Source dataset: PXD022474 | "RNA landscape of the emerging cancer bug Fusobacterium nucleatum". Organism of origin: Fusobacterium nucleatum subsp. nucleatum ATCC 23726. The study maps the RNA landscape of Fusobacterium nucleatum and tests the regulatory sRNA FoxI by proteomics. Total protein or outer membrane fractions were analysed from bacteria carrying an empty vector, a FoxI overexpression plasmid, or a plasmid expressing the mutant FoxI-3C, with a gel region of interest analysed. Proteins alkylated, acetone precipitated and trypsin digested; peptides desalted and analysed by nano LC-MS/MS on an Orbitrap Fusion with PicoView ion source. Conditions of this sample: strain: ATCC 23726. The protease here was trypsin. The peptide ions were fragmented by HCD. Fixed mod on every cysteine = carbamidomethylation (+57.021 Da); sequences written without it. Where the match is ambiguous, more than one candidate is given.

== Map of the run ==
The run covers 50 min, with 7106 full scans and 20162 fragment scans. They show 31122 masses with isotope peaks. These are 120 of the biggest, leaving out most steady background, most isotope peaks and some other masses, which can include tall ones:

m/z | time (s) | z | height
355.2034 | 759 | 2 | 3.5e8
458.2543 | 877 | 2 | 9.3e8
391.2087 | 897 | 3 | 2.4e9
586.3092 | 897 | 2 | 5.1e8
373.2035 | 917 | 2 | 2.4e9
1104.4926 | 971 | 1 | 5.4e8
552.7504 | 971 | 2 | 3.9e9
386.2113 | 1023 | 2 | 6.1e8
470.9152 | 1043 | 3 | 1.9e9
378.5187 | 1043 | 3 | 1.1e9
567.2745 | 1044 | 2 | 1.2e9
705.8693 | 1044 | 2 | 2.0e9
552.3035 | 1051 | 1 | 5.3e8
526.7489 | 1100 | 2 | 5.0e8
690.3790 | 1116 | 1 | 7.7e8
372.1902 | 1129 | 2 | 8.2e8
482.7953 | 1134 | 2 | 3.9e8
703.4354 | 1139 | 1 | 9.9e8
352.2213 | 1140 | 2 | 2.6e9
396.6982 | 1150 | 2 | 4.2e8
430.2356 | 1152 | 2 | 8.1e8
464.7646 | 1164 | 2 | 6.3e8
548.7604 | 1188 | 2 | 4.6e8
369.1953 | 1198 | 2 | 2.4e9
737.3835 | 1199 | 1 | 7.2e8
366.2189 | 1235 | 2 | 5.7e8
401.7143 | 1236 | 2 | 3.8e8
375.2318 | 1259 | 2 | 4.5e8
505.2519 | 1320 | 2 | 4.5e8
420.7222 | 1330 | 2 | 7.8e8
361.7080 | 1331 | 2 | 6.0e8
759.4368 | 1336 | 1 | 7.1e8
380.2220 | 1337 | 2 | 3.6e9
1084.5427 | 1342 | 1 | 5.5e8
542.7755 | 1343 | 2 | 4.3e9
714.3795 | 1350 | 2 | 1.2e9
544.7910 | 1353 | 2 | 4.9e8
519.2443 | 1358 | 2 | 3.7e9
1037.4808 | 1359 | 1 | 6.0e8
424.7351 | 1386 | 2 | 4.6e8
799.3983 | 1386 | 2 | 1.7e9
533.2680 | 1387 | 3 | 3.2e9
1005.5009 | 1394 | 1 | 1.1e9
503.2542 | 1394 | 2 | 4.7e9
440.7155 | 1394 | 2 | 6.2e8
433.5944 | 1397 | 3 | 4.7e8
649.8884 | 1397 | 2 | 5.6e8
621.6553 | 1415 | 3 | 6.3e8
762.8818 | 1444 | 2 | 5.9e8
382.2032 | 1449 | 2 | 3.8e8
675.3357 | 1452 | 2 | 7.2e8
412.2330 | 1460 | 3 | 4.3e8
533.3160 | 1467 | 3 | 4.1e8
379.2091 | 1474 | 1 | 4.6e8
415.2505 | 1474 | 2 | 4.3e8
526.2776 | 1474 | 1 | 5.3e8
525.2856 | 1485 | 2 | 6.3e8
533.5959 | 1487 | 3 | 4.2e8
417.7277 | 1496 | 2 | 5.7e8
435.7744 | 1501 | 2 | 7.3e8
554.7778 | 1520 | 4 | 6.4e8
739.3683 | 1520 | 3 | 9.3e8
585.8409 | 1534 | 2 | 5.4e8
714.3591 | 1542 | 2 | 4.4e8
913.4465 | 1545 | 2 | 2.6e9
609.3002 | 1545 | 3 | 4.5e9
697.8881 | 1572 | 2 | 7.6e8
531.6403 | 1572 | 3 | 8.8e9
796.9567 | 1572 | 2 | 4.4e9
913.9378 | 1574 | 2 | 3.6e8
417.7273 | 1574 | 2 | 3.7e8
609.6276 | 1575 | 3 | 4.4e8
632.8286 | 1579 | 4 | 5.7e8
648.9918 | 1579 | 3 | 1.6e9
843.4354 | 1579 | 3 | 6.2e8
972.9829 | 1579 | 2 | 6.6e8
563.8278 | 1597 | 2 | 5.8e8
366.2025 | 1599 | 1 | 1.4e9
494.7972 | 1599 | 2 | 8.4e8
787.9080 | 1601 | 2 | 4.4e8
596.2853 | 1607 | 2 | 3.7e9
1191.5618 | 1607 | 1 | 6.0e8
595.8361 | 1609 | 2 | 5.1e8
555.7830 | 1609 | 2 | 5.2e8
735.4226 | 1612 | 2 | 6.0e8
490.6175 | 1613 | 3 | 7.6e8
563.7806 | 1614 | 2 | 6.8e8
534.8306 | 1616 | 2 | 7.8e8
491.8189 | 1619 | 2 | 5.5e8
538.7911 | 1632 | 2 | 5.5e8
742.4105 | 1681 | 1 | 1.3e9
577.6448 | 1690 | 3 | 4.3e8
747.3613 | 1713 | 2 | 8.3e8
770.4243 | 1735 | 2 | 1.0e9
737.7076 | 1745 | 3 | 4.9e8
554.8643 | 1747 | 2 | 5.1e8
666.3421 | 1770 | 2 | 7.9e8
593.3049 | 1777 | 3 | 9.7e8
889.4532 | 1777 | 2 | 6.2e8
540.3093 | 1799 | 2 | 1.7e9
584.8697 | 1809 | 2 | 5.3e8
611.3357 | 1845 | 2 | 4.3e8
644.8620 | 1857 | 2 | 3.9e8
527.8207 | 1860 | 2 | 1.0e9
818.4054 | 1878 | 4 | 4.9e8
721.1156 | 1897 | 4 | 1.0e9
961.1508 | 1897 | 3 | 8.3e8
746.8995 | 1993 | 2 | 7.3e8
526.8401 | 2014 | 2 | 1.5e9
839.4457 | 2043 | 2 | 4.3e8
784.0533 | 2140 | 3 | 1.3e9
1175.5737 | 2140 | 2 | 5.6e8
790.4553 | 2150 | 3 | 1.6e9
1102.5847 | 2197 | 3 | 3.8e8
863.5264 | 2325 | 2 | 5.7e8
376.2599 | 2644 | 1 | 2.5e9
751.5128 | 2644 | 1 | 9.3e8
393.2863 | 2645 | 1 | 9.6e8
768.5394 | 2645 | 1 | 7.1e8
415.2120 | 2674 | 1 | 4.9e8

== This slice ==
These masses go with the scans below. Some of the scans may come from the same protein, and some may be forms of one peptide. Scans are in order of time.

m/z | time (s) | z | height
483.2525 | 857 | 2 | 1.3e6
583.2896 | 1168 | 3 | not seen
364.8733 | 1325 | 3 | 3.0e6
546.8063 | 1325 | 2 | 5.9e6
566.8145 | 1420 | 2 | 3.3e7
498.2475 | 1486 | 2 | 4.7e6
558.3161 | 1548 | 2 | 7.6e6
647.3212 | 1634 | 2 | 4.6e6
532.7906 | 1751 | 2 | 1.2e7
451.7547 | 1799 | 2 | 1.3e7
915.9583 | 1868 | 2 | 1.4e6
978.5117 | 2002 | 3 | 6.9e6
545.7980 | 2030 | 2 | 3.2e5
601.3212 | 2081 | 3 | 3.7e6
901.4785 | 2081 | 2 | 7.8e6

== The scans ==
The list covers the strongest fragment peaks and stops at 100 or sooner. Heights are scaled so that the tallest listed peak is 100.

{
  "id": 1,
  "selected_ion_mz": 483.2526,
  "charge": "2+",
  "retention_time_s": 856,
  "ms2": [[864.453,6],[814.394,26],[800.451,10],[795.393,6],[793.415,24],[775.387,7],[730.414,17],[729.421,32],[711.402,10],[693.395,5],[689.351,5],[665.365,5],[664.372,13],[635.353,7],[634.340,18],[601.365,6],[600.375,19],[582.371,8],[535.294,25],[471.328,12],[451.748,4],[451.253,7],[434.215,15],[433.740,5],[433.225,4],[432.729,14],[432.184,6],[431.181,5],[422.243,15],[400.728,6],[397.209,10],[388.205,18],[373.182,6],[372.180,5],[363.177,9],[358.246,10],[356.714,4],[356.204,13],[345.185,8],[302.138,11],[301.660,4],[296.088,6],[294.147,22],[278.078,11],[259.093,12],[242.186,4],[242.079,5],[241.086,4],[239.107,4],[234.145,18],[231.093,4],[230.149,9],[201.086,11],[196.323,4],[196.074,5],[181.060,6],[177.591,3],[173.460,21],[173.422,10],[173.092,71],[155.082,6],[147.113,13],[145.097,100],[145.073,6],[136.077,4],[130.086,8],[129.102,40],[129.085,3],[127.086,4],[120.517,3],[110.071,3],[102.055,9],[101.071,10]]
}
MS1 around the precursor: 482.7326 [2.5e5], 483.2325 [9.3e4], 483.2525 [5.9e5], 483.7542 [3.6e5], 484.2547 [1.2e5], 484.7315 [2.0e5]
Peak assignments: 102.055 is E immonium, 129.102 is y1-H2O, 130.086 is y1-NH3, 145.097 is a2, 147.113 is y1, 155.082 is b2-H2O, 173.092 is b2, 230.149 is y2-CH4SO, 294.147 is y2, 302.138 is b3, 358.246 is y3-CH4SO, 372.180 is internal EEI, 388.205 is y6-H2O++, 397.209 is y6++, 400.728 is y7-CH4SO++, 422.243 is y3, 431.181 is b4, 432.729 is y7++, 451.253 is precursor-CH4SO++, 471.328 is y4-CH4SO, 600.375 is y5-CH4SO, 664.372 is y5, 729.421 is y6-CH4SO, 775.387 is y6-H2O, 793.415 is y6, 800.451 is y7-CH4SO, 864.453 is y7
Call: TAEEIKM[Oxidation]K (99%)
Source protein: Cell shape-determining protein MreB (ppx2, D5RB70)

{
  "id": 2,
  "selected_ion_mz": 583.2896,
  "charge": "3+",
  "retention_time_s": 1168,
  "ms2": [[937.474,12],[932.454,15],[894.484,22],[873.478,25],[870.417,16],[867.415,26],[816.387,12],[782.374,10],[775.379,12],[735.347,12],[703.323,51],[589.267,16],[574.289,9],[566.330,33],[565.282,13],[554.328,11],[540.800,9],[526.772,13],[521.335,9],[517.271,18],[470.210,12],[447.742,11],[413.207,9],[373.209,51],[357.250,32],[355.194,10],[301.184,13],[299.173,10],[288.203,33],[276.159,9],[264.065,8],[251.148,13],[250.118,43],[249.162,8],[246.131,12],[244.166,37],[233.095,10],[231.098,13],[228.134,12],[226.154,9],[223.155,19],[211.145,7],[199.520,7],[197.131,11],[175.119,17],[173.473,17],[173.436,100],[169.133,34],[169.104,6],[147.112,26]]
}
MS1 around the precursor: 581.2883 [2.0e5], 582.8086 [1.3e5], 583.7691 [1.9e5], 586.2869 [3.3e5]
Peak assignments: 147.112 is y1, 226.154 is y2-H2O, 244.166 is y2, 301.184 is y3, 589.267 is y5, 703.323 is y6, 932.454 is b8
Call: LKTETETEINCQGPK (90%)
Source protein: 1-phosphofructokinase (pfkB, D5RB97)

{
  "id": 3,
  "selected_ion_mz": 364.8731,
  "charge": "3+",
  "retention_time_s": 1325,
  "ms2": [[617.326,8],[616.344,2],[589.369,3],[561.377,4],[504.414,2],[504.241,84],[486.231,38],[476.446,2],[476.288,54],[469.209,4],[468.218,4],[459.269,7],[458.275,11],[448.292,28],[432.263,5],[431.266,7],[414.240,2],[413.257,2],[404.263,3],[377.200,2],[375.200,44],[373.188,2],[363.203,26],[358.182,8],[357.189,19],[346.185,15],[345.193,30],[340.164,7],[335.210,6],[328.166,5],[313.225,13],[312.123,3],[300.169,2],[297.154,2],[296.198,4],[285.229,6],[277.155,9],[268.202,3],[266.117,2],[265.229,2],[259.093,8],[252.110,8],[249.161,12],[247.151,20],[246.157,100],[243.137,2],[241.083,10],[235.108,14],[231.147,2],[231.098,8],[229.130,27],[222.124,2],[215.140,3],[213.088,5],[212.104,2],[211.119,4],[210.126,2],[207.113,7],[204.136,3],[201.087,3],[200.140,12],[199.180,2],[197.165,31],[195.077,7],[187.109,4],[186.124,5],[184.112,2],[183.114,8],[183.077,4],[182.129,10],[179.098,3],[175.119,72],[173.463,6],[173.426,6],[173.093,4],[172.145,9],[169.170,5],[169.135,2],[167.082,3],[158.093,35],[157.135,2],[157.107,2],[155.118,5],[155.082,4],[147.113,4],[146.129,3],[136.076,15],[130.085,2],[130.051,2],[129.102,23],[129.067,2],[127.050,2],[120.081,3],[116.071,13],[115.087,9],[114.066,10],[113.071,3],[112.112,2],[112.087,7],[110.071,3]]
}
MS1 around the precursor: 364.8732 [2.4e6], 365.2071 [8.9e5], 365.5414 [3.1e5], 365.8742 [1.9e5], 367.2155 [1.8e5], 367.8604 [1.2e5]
Peak assignments: 112.087 is R-NH3 immonium, 136.076 is Y immonium, 157.107 is y1-H2O, 158.093 is y1-NH3, 172.145 is a2, 173.093 is internal EA-CO, 175.119 is y1, 179.098 is y3-H2O++, 182.129 is b2-H2O, 183.077 is internal EA-H2O, 183.114 is b2-NH3, 200.140 is b2, 201.087 is internal EA, 207.113 is internal AY-CO, 229.130 is y2-NH3, 231.098 is internal EE-CO, 235.108 is internal AY, 241.083 is internal EE-H2O, 246.157 is y2, 249.161 is internal YL-CO, 259.093 is internal EE, 277.155 is internal YL, 335.210 is a3, 345.193 is b3-H2O, 357.189 is y3-H2O, 363.203 is b3, 375.200 is y3, 448.292 is a4, 458.275 is b4-H2O, 476.288 is b4, 486.231 is y4-H2O, 504.241 is y4, 561.377 is a5, 589.369 is b5, 617.326 is y5
Call: KAYLIEEAR (99%)
Source protein: Cell shape-determining protein MreB (ppx2, D5RB70)

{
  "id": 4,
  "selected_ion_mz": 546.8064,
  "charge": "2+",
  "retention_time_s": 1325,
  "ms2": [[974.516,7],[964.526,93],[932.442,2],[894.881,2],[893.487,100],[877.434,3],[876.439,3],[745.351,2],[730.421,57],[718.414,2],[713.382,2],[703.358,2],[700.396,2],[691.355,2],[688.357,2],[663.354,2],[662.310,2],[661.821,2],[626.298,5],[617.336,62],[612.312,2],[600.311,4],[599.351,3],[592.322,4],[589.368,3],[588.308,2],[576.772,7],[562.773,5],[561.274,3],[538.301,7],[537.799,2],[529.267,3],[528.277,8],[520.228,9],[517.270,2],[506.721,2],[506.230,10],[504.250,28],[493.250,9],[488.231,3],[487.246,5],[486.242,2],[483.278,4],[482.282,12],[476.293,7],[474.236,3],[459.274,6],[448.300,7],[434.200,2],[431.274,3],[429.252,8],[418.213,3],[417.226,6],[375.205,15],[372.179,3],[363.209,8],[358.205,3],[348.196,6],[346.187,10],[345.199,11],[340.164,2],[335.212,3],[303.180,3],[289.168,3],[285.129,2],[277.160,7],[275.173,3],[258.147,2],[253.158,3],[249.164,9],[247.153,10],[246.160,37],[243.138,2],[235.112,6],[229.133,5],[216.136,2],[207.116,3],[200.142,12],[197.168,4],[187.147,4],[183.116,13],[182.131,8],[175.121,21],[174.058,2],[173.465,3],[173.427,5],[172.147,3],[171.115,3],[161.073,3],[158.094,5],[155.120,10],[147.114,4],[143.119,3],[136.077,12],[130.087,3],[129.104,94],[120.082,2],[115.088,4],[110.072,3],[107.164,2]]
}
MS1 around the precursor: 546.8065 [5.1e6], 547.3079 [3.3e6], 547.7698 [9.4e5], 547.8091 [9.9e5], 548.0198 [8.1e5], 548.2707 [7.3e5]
Same neutral mass as scan 3, in a different charge state and at about the same time. Recurring here: that scan's b2, b3, b4, y1, y2, y3, y4 and y5.
Peak assignments: 136.077 is Y immonium, 158.094 is y1-NH3, 172.147 is a2, 175.121 is y1, 182.131 is b2-H2O, 183.116 is b2-NH3, 200.142 is b2, 207.116 is internal AY-CO, 229.133 is y2-NH3, 235.112 is internal AY, 243.138 is internal IE, 246.160 is y2, 249.164 is internal YL-CO, 277.160 is internal YL, 335.212 is a3, 345.199 is b3-H2O, 346.187 is b3-NH3, 348.196 is internal AYL, 363.209 is b3, 375.205 is y3, 448.300 is a4, 459.274 is b4-NH3, 476.293 is b4, 486.242 is y4-H2O, 504.250 is y4, 538.301 is precursor-NH3++, 600.311 is y5-NH3, 617.336 is y5, 730.421 is y6, 893.487 is y7, 964.526 is y8
Call: KAYLIEEAR (99%)
Source protein: Cell shape-determining protein MreB (ppx2, D5RB70)
Probable second peptide in the scan: SGLSDHTM[Oxidation]GHLVATTAVAM[Oxidation]GAK/4 at m/z 547.52, with 147.114 is y1, 258.147 is b3, 275.173 is y3, 493.250 is y5, 592.322 is y6

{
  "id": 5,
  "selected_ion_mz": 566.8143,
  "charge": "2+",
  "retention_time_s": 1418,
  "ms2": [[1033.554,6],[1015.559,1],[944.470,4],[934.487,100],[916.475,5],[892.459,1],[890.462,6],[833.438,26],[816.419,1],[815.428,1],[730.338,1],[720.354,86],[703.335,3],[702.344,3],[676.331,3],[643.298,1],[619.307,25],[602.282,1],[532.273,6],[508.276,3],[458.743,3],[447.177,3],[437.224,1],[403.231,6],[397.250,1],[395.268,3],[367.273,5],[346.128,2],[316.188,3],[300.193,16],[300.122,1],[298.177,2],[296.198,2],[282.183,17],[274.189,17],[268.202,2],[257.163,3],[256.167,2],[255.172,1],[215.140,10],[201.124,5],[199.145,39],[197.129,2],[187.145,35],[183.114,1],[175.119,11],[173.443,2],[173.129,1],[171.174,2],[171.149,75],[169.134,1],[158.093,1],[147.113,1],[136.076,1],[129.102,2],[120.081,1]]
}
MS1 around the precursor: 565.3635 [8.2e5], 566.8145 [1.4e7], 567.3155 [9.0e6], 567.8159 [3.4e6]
Peak assignments: 158.093 is y1-NH3, 171.149 is a2, 173.129 is internal VT-CO, 175.119 is y1, 183.114 is internal VT-H2O, 187.145 is internal TI-CO, 197.129 is internal TI-H2O, 199.145 is b2, 201.124 is internal VT, 215.140 is internal TI, 257.163 is y2-NH3, 274.189 is y2, 282.183 is b3-H2O, 298.177 is internal TIT-H2O, 300.193 is b3, 316.188 is internal TIT, 346.128 is internal SEE, 395.268 is b4-H2O, 403.231 is y3, 447.177 is internal TSEE, 458.743 is y8-H2O++, 508.276 is y9-H2O++, 532.273 is y4, 602.282 is y5-NH3, 619.307 is y5, 702.344 is y6-H2O, 703.335 is y6-NH3, 720.354 is y6, 815.428 is y7-H2O, 816.419 is y7-NH3, 833.438 is y7, 916.475 is y8-H2O, 934.487 is y8, 1033.554 is y9
Call: VVTITSEEVR (99%)
Source protein: Cell shape-determining protein MreB (ppx2, D5RB70)

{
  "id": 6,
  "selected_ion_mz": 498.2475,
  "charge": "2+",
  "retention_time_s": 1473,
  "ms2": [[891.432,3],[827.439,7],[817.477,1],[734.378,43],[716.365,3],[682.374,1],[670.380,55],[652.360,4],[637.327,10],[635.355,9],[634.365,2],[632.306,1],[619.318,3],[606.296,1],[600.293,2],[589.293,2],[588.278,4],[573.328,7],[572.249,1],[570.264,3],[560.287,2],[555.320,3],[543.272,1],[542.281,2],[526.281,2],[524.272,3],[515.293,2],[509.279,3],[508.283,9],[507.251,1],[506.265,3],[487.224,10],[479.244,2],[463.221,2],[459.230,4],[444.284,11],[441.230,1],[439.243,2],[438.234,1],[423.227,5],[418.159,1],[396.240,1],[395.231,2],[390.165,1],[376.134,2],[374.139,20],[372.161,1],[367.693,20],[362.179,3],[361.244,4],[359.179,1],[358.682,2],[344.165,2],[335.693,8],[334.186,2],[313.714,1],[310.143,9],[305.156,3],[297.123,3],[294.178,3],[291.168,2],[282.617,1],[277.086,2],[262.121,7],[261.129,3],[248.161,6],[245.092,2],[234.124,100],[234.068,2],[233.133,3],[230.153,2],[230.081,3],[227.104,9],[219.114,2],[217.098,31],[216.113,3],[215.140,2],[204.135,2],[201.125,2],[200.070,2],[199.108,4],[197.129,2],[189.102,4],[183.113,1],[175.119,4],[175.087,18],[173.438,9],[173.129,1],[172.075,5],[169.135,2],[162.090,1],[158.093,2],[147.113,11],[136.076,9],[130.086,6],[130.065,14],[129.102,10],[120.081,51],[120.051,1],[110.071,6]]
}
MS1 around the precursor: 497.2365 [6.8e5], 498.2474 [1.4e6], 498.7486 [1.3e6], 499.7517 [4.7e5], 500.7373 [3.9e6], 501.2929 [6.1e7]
Peak assignments: 120.081 is F immonium, 129.102 is y1-H2O, 130.086 is y1-NH3, 147.113 is y1, 197.129 is internal LT-H2O, 199.108 is internal PE-CO, 215.140 is internal LT, 227.104 is internal PE, 230.153 is y2-H2O, 233.133 is internal M[Oxidation]L-CO, 234.124 is a2, 245.092 is b2-NH3, 248.161 is y2, 261.129 is internal M[Oxidation]L, 262.121 is b2, 277.086 is internal EM[Oxidation], 335.693 is y6-CH4SO++, 344.165 is internal M[Oxidation]LT-H2O, 358.682 is y6-H2O++, 359.179 is y6-NH3++, 361.244 is y3, 362.179 is internal M[Oxidation]LT, 367.693 is y6++, 374.139 is internal PEM[Oxidation], 441.230 is y7++, 444.284 is y4-CH4SO, 487.224 is internal PEM[Oxidation]L, 508.283 is y4, 573.328 is y5-CH4SO, 619.318 is y5-H2O, 637.327 is y5, 670.380 is y6-CH4SO, 716.365 is y6-H2O, 734.378 is y6
Call: NFPEM[Oxidation]LTK (50%) or NFPEM[Oxidation]ITK (50%)
Mass alone cannot separate the I and L versions.
Source protein: Cell shape-determining protein MreB (ppx2, D5RB70)

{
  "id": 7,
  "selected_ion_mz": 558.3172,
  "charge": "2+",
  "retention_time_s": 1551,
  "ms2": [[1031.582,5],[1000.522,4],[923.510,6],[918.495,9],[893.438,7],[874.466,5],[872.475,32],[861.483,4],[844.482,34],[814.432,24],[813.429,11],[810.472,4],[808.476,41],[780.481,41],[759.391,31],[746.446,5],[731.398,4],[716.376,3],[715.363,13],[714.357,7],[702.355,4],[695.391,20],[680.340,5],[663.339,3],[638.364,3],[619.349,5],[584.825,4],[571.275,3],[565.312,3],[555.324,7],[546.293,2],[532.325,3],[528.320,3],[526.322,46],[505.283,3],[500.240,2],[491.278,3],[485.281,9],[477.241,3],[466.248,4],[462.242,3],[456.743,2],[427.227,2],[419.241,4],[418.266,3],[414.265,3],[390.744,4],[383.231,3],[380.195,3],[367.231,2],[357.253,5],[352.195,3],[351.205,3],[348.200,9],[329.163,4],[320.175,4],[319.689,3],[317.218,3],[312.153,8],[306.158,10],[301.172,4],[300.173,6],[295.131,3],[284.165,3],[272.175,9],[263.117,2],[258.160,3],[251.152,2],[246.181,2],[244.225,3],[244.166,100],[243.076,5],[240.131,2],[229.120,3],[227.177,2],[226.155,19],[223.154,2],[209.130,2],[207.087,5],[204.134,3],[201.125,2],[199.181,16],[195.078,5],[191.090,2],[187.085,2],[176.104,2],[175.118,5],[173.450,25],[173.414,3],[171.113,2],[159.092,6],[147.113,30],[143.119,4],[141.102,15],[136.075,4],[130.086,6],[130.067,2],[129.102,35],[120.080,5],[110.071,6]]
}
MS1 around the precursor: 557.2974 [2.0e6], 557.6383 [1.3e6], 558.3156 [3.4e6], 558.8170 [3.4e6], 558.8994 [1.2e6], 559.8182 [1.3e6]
Peak assignments: 129.102 is y1-H2O, 130.086 is y1-NH3, 147.113 is y1, 226.155 is y2-H2O, 244.166 is y2, 329.163 is b3, 357.253 is y3, 380.195 is b7++, 414.265 is y4, 526.322 is precursor-CH4SO++, 555.324 is b5, 638.364 is b6-CH4SO, 702.355 is b6, 759.391 is b7, 872.475 is b8
Call: GRDLLM[Oxidation]GLPK (98%)
Source protein: Cell shape-determining protein MreB (ppx2, D5RB70)

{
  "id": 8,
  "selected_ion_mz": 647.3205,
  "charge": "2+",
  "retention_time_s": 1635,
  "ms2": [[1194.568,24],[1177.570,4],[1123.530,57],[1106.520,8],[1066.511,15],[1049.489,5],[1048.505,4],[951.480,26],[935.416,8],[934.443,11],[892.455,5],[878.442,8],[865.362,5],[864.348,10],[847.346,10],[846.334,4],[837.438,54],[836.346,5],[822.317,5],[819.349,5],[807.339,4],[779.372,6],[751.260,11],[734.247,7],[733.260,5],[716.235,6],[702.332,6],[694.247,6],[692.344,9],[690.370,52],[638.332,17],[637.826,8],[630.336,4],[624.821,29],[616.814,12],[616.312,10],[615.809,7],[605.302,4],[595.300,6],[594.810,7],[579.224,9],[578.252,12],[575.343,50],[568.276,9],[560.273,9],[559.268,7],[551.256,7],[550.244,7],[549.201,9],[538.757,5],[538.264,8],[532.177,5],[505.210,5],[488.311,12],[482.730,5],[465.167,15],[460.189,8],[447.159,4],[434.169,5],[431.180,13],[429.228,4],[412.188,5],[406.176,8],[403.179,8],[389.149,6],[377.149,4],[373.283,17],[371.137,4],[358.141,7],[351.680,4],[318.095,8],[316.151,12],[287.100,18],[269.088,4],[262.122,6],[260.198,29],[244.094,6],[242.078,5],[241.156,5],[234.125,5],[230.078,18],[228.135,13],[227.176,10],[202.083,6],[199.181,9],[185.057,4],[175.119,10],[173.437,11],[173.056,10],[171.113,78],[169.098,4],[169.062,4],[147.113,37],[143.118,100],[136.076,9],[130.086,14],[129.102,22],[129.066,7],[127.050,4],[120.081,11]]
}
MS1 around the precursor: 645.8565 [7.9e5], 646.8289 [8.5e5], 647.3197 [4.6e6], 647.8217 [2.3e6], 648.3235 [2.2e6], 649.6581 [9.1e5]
Peak assignments: 120.081 is F immonium, 129.066 is internal AG, 129.102 is y1-H2O, 130.086 is y1-NH3, 143.118 is a2, 147.113 is y1, 171.113 is b2, 173.056 is internal GN[Deamidated], 199.181 is internal II-CO, 202.083 is internal N[Deamidated]N-CO, 227.176 is internal II, 228.135 is b3, 230.078 is internal N[Deamidated]N, 234.125 is internal NF-CO, 244.094 is internal AGN[Deamidated], 260.198 is y2, 262.122 is internal NF, 287.100 is internal GN[Deamidated]N, 316.151 is internal SDI, 318.095 is internal DSD, 373.283 is y3, 377.149 is internal N[Deamidated]NF, 431.180 is internal DSDI, 434.169 is internal GN[Deamidated]NF, 488.311 is y4, 575.343 is y5, 690.370 is y6, 837.438 is y7, 951.480 is y8, 1048.505 is y9-H2O, 1049.489 is y9-NH3, 1066.511 is y9, 1123.530 is y10, 1194.568 is y11
Call: VAGN[Deamidated]NFDSDIIK (95%)
Source protein: Cell shape-determining protein MreB (ppx2, D5RB70)

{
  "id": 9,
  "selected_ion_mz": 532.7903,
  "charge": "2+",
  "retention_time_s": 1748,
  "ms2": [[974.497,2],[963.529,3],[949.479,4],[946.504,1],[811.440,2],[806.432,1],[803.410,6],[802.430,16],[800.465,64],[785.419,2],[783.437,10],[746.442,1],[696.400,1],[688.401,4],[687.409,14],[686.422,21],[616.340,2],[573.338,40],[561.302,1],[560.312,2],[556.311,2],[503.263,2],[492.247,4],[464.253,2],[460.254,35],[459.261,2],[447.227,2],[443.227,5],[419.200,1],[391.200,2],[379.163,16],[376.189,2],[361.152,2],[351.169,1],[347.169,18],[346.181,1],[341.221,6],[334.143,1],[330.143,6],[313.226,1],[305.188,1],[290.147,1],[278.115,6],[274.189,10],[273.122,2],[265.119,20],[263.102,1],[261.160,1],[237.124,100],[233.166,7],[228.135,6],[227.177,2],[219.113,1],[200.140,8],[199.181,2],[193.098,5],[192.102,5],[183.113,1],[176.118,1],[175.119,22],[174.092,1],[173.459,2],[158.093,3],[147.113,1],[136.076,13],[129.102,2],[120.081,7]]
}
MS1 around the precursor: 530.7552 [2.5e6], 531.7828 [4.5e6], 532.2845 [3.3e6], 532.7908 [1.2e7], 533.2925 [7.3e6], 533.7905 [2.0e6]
Peak assignments: 136.076 is Y immonium, 158.093 is y1-NH3, 175.119 is y1, 199.181 is internal LL-CO, 200.140 is internal NL-CO, 227.177 is internal LL, 228.135 is internal NL, 237.124 is a2, 265.119 is b2, 273.122 is y2-NH3, 278.115 is internal YN, 290.147 is y2, 330.143 is y3-NH3, 341.221 is internal NLL, 347.169 is y3, 351.169 is a3, 361.152 is b3-H2O, 379.163 is b3, 391.200 is internal YNL, 443.227 is y4-NH3, 460.254 is y4, 464.253 is a4, 492.247 is b4, 556.311 is y5-NH3, 573.338 is y5, 686.422 is y6, 783.437 is y7-NH3, 800.465 is y7, 946.504 is y8-NH3, 963.529 is y8
Call: TYNLLIGDR (99%)
Source protein: Cell shape-determining protein MreB (ppx2, D5RB70)

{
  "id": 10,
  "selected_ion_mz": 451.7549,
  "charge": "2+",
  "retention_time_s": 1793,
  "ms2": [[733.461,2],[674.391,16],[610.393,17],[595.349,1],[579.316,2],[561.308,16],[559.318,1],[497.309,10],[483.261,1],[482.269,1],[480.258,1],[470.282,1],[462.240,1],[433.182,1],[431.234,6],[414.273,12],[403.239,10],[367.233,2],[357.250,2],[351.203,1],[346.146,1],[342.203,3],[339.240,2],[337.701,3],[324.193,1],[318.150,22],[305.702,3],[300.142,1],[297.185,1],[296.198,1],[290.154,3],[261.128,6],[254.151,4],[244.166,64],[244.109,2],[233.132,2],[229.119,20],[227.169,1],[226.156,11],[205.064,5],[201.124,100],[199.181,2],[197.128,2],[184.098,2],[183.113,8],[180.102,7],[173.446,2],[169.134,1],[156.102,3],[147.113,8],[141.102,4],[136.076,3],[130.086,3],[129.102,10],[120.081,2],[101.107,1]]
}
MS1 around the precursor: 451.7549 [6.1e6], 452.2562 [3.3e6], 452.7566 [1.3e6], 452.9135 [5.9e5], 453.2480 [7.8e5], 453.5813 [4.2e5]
Compared with scan 7, this peptide measures about 213.12 Da lighter. The peaks in common include scan 7's y1, y2, y3 and y4. Shifted by that mass: that scan's b5 to 342.203 (b3 here).
Peak assignments: 101.107 is K immonium, 129.102 is y1-H2O, 130.086 is y1-NH3, 147.113 is y1, 201.124 is a2, 205.064 is internal M[Oxidation]G, 226.156 is y2-H2O, 229.119 is b2, 233.132 is internal LM[Oxidation]-CO, 244.166 is y2, 261.128 is internal LM[Oxidation], 305.702 is y6-CH4SO++, 318.150 is internal LM[Oxidation]G, 324.193 is b3-H2O, 337.701 is y6++, 339.240 is y3-H2O, 342.203 is b3, 357.250 is y3, 414.273 is y4, 431.234 is internal LLM[Oxidation]G, 497.309 is y5-CH4SO, 561.308 is y5, 595.349 is b6-CH4SO, 610.393 is y6-CH4SO, 674.391 is y6
Call: DLLM[Oxidation]GLPK (99%)
Source protein: Cell shape-determining protein MreB (ppx2, D5RB70)

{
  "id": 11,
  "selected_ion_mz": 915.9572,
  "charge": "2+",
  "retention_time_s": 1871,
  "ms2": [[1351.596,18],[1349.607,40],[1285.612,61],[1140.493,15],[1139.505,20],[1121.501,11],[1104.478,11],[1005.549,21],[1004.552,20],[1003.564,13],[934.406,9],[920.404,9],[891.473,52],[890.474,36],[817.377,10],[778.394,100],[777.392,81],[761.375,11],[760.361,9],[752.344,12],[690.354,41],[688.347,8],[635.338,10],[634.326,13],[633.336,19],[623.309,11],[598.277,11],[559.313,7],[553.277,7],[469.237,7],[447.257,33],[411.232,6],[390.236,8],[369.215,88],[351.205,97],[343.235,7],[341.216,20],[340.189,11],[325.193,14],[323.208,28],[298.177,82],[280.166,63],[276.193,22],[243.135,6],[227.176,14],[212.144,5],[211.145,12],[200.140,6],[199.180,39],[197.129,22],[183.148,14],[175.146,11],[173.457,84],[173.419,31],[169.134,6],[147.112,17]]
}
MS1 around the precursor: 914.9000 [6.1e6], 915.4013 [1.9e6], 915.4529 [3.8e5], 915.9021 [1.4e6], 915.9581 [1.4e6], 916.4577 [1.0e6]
Peak assignments: 147.112 is y1, 169.134 is a2, 197.129 is b2, 280.166 is b3-H2O, 298.177 is b3, 340.189 is internal PLE, 341.216 is a4, 351.205 is b4-H2O, 369.215 is b4, 559.313 is y5-CH4SO, 623.309 is y5, 688.347 is y6-CH4SO, 752.344 is y6, 1285.612 is y11-CH4SO, 1349.607 is y11
Call: [Delta:H(2)C(2)]-IGTALPLEEEETM[Oxidation]EVK (40%) or other (60%)
Source protein: Cell shape-determining protein MreB (ppx2, D5RB70), if the peptide is right

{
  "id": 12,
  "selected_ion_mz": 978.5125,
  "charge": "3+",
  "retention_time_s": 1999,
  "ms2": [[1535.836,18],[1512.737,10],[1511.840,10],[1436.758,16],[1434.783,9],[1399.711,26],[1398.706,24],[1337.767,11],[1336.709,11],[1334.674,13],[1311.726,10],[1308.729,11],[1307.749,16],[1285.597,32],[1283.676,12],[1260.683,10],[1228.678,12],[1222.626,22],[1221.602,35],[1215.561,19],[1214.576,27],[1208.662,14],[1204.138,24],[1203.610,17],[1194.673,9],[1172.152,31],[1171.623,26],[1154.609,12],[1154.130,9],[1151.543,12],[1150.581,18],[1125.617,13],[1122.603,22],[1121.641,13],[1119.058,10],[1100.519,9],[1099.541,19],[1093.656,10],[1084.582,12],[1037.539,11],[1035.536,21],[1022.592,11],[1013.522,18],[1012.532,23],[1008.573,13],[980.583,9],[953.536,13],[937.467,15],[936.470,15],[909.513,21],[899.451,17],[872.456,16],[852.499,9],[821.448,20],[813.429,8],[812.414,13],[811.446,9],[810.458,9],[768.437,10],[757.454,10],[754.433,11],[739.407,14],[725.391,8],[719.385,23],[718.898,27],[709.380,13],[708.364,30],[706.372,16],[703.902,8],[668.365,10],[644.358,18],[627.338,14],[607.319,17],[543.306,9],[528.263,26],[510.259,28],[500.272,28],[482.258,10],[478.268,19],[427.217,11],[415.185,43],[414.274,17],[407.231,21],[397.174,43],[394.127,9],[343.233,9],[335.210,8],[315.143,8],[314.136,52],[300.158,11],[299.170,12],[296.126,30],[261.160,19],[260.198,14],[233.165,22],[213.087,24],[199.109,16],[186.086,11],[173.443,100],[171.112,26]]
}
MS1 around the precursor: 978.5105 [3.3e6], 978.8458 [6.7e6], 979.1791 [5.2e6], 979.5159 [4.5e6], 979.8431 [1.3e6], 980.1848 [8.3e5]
Peak assignments: 171.112 is a2, 199.109 is b2, 260.198 is y2, 296.126 is b3-H2O, 300.158 is internal IAD, 314.136 is b3, 343.233 is y3-CH4SO, 394.127 is internal DYD, 397.174 is b4-H2O, 407.231 is y3, 414.274 is y4-CH4SO, 415.185 is b4, 478.268 is y4, 500.272 is a5, 510.259 is b5-H2O, 528.263 is b5, 607.319 is y5, 627.338 is b6, 708.364 is y6, 718.898 is b14++, 757.454 is y7-CH4SO, 768.437 is b15++, 821.448 is y7, 936.470 is y8, 937.467 is y8 13C, 953.536 is b9, 1035.536 is y9-CH4SO, 1099.541 is y9, 1203.610 is y22++, 1214.576 is y10, 1221.602 is y11-CH4SO, 1285.597 is y11, 1398.706 is y12, 1399.711 is y12 13C, 1436.758 is b14, 1535.836 is b15
Call: TPDTIVAVRPLSEGVIADYDITEAM[Oxidation]IK (99%)
Source protein: Cell shape-determining protein MreB (ppx2, D5RB70)
Probable second peptide in the scan: FIGQLDGTILSSSSQIYK/2 at m/z 979.02, with 261.160 is b2, 725.391 is y6, 812.414 is y7, 899.451 is y8, 1012.532 is y9, 1125.617 is y10

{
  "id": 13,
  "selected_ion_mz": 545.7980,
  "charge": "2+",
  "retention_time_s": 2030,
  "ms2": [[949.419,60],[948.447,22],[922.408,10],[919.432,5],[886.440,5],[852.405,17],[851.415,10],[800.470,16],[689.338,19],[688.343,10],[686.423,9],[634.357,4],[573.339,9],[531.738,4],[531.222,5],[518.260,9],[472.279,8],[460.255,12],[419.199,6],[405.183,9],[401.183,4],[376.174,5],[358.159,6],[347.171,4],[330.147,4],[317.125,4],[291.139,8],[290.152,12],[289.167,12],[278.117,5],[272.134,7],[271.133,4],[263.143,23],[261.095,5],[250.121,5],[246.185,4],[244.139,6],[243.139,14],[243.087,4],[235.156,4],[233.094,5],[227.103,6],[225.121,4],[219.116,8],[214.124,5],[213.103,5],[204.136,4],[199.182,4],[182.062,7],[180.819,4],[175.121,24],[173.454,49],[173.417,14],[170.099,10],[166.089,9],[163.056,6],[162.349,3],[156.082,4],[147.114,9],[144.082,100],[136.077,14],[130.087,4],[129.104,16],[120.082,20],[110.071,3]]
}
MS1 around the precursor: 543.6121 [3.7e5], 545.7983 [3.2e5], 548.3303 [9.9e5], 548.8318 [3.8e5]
Compared with scan 9, this peptide measures about 26.02 Da heavier. Shared peaks include scan 9's y1, y2, y3, y4, y5, y6 and y7. Moved by the same mass: that scan's b2 to 291.139, b3 to 405.183, b4 to 518.260.
Peak assignments: 136.077 is Y immonium, 175.121 is y1, 263.143 is a2, 272.134 is y2-H2O, 290.152 is y2, 291.139 is b2, 330.147 is y3-NH3, 347.171 is y3, 405.183 is b3, 460.255 is y4, 518.260 is b4, 573.339 is y5, 686.423 is y6, 800.470 is y7
Call: [Delta:H(2)C(2)]-TYNLLIGDR (85%) or other (15%)
Source protein: Cell shape-determining protein MreB (ppx2, D5RB70)

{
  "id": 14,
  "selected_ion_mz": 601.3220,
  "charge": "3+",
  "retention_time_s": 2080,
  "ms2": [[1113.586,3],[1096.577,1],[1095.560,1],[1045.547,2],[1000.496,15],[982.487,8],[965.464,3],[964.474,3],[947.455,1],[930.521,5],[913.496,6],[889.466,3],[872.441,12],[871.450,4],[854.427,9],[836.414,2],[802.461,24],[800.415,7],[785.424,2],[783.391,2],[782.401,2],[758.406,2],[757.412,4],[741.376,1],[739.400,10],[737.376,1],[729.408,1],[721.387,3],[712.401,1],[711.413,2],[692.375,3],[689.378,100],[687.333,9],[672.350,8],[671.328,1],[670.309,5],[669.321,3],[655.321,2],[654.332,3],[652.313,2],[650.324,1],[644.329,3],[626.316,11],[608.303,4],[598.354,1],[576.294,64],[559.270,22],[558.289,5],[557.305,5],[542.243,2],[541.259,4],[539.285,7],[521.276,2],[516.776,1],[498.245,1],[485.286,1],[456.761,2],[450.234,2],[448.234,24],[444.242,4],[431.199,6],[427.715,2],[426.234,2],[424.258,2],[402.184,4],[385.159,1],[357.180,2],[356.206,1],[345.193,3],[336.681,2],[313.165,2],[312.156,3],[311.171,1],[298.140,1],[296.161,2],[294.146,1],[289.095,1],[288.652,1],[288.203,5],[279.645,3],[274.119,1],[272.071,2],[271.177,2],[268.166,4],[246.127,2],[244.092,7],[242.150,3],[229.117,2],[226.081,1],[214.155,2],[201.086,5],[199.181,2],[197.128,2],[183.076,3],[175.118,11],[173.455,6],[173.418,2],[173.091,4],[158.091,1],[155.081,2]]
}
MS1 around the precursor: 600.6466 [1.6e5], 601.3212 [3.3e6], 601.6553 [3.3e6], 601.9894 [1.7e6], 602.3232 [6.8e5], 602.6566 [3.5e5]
Peak assignments: 158.091 is y1-NH3, 173.091 is a2, 175.118 is y1, 183.076 is b2-H2O, 201.086 is b2, 214.155 is internal QI-CO, 229.117 is internal LD, 242.150 is internal QI, 244.092 is internal DQ, 271.177 is y2-NH3, 288.203 is y2, 288.652 is y4++, 289.095 is internal QC, 296.161 is b3-H2O, 336.681 is y5-NH3++, 345.193 is y5++, 357.180 is internal LDQ, 402.184 is internal LQC, 424.258 is b4-H2O, 427.715 is b8-H2O++, 448.234 is y3, 539.285 is b5-H2O, 559.270 is y4-NH3, 576.294 is y4, 626.316 is b6-H2O, 644.329 is b6, 672.350 is y5-NH3, 689.378 is y5, 739.400 is b7-H2O, 757.412 is b7, 802.461 is y6, 854.427 is b8-H2O, 872.441 is b8, 913.496 is y7-NH3, 930.521 is y7, 982.487 is b9-H2O, 1000.496 is b9, 1045.547 is y8, 1113.586 is b10
Call: EAIKDSLDQILQCIR (99%)
Source protein: Cell shape-determining protein MreB (ppx2, D5RB70)

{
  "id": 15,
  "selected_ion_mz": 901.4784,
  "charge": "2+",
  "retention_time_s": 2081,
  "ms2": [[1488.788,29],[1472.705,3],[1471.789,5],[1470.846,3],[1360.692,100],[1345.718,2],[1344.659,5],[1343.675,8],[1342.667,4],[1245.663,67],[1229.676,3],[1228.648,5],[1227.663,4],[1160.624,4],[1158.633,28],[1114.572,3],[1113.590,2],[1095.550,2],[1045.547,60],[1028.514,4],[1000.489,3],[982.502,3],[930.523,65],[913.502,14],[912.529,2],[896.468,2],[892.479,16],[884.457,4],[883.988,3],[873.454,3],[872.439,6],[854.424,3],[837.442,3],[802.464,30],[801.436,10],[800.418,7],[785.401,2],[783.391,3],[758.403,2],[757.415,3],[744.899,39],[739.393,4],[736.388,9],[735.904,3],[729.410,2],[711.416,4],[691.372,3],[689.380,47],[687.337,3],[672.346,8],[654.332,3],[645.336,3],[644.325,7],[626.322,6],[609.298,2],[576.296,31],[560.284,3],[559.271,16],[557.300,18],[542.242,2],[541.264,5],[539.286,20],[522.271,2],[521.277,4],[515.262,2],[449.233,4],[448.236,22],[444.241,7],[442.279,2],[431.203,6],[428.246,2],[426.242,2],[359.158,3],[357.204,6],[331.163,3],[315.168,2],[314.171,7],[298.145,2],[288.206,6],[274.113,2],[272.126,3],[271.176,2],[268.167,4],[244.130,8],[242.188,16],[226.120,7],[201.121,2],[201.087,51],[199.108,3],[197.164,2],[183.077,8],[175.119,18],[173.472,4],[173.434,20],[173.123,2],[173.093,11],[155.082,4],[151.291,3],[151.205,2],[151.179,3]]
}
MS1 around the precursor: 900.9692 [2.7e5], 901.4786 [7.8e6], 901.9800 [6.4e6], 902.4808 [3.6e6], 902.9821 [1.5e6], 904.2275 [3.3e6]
Same neutral mass as scan 14, in a different charge state and at about the same time. Recurring here: scan 14's y1, y2, y3, y4, y5, y6, y7 and y8.
Peak assignments: 173.093 is a2, 175.119 is y1, 183.077 is b2-H2O, 201.087 is b2, 242.188 is internal IK, 244.130 is internal KD, 271.176 is y2-NH3, 288.206 is y2, 314.171 is b3, 331.163 is internal KDS, 431.203 is y3-NH3, 448.236 is y3, 539.286 is b5-H2O, 557.300 is b5, 559.271 is y4-NH3, 576.296 is y4, 626.322 is b6-H2O, 644.325 is b6, 672.346 is y5-NH3, 689.380 is y5, 735.904 is y12-H2O++, 736.388 is y12-NH3++, 739.393 is b7-H2O, 744.899 is y12++, 757.415 is b7, 801.436 is y13++, 802.464 is y6, 854.424 is b8-H2O, 872.439 is b8, 892.479 is precursor-H2O++, 913.502 is y7-NH3, 930.523 is y7, 982.502 is b9-H2O, 1000.489 is b9, 1028.514 is y8-NH3, 1045.547 is y8, 1113.590 is b10, 1158.633 is y9, 1227.663 is y10-H2O, 1228.648 is y10-NH3, 1245.663 is y10, 1342.667 is y11-H2O, 1343.675 is y11-NH3, 1360.692 is y11, 1488.788 is y12
Call: EAIKDSLDQILQCIR (99%)
Source protein: Cell shape-determining protein MreB (ppx2, D5RB70)

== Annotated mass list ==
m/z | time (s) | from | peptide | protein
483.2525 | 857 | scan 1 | TAEEIKM[Oxidation]K | ppx2
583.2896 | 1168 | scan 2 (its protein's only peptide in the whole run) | LKTETETEINCQGPK | pfkB (rests on one peptide)
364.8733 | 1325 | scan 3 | KAYLIEEAR | ppx2
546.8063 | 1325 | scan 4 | KAYLIEEAR | ppx2
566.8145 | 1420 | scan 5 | VVTITSEEVR | ppx2
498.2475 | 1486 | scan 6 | NFPEM[Oxidation]LTK (I or L uncertain) | ppx2
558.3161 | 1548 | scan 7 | GRDLLM[Oxidation]GLPK | ppx2
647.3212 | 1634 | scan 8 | VAGN[Deamidated]NFDSDIIK | ppx2
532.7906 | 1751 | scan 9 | TYNLLIGDR | ppx2
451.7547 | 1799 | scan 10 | DLLM[Oxidation]GLPK | ppx2
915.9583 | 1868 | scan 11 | [Delta:H(2)C(2)]-IGTALPLEEEETM[Oxidation]EVK (only a guess) | ppx2, if the peptide is right
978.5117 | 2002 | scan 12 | TPDTIVAVRPLSEGVIADYDITEAM[Oxidation]IK | ppx2
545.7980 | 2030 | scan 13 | [Delta:H(2)C(2)]-TYNLLIGDR | ppx2
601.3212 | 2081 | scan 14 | EAIKDSLDQILQCIR | ppx2
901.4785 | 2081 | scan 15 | EAIKDSLDQILQCIR | ppx2

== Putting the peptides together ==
- Scans 1, 3, 4, 5, 6, 7, 8, 9, 10, 12, 13, 14 and 15: 10 peptides of Cell shape-determining protein MreB (ppx2, D5RB70). These scans cover residues 62-88, 132-140, 184-195, 200-216, 233-267 and 297-304 of its 342 residues. Scan 11 may belong here too.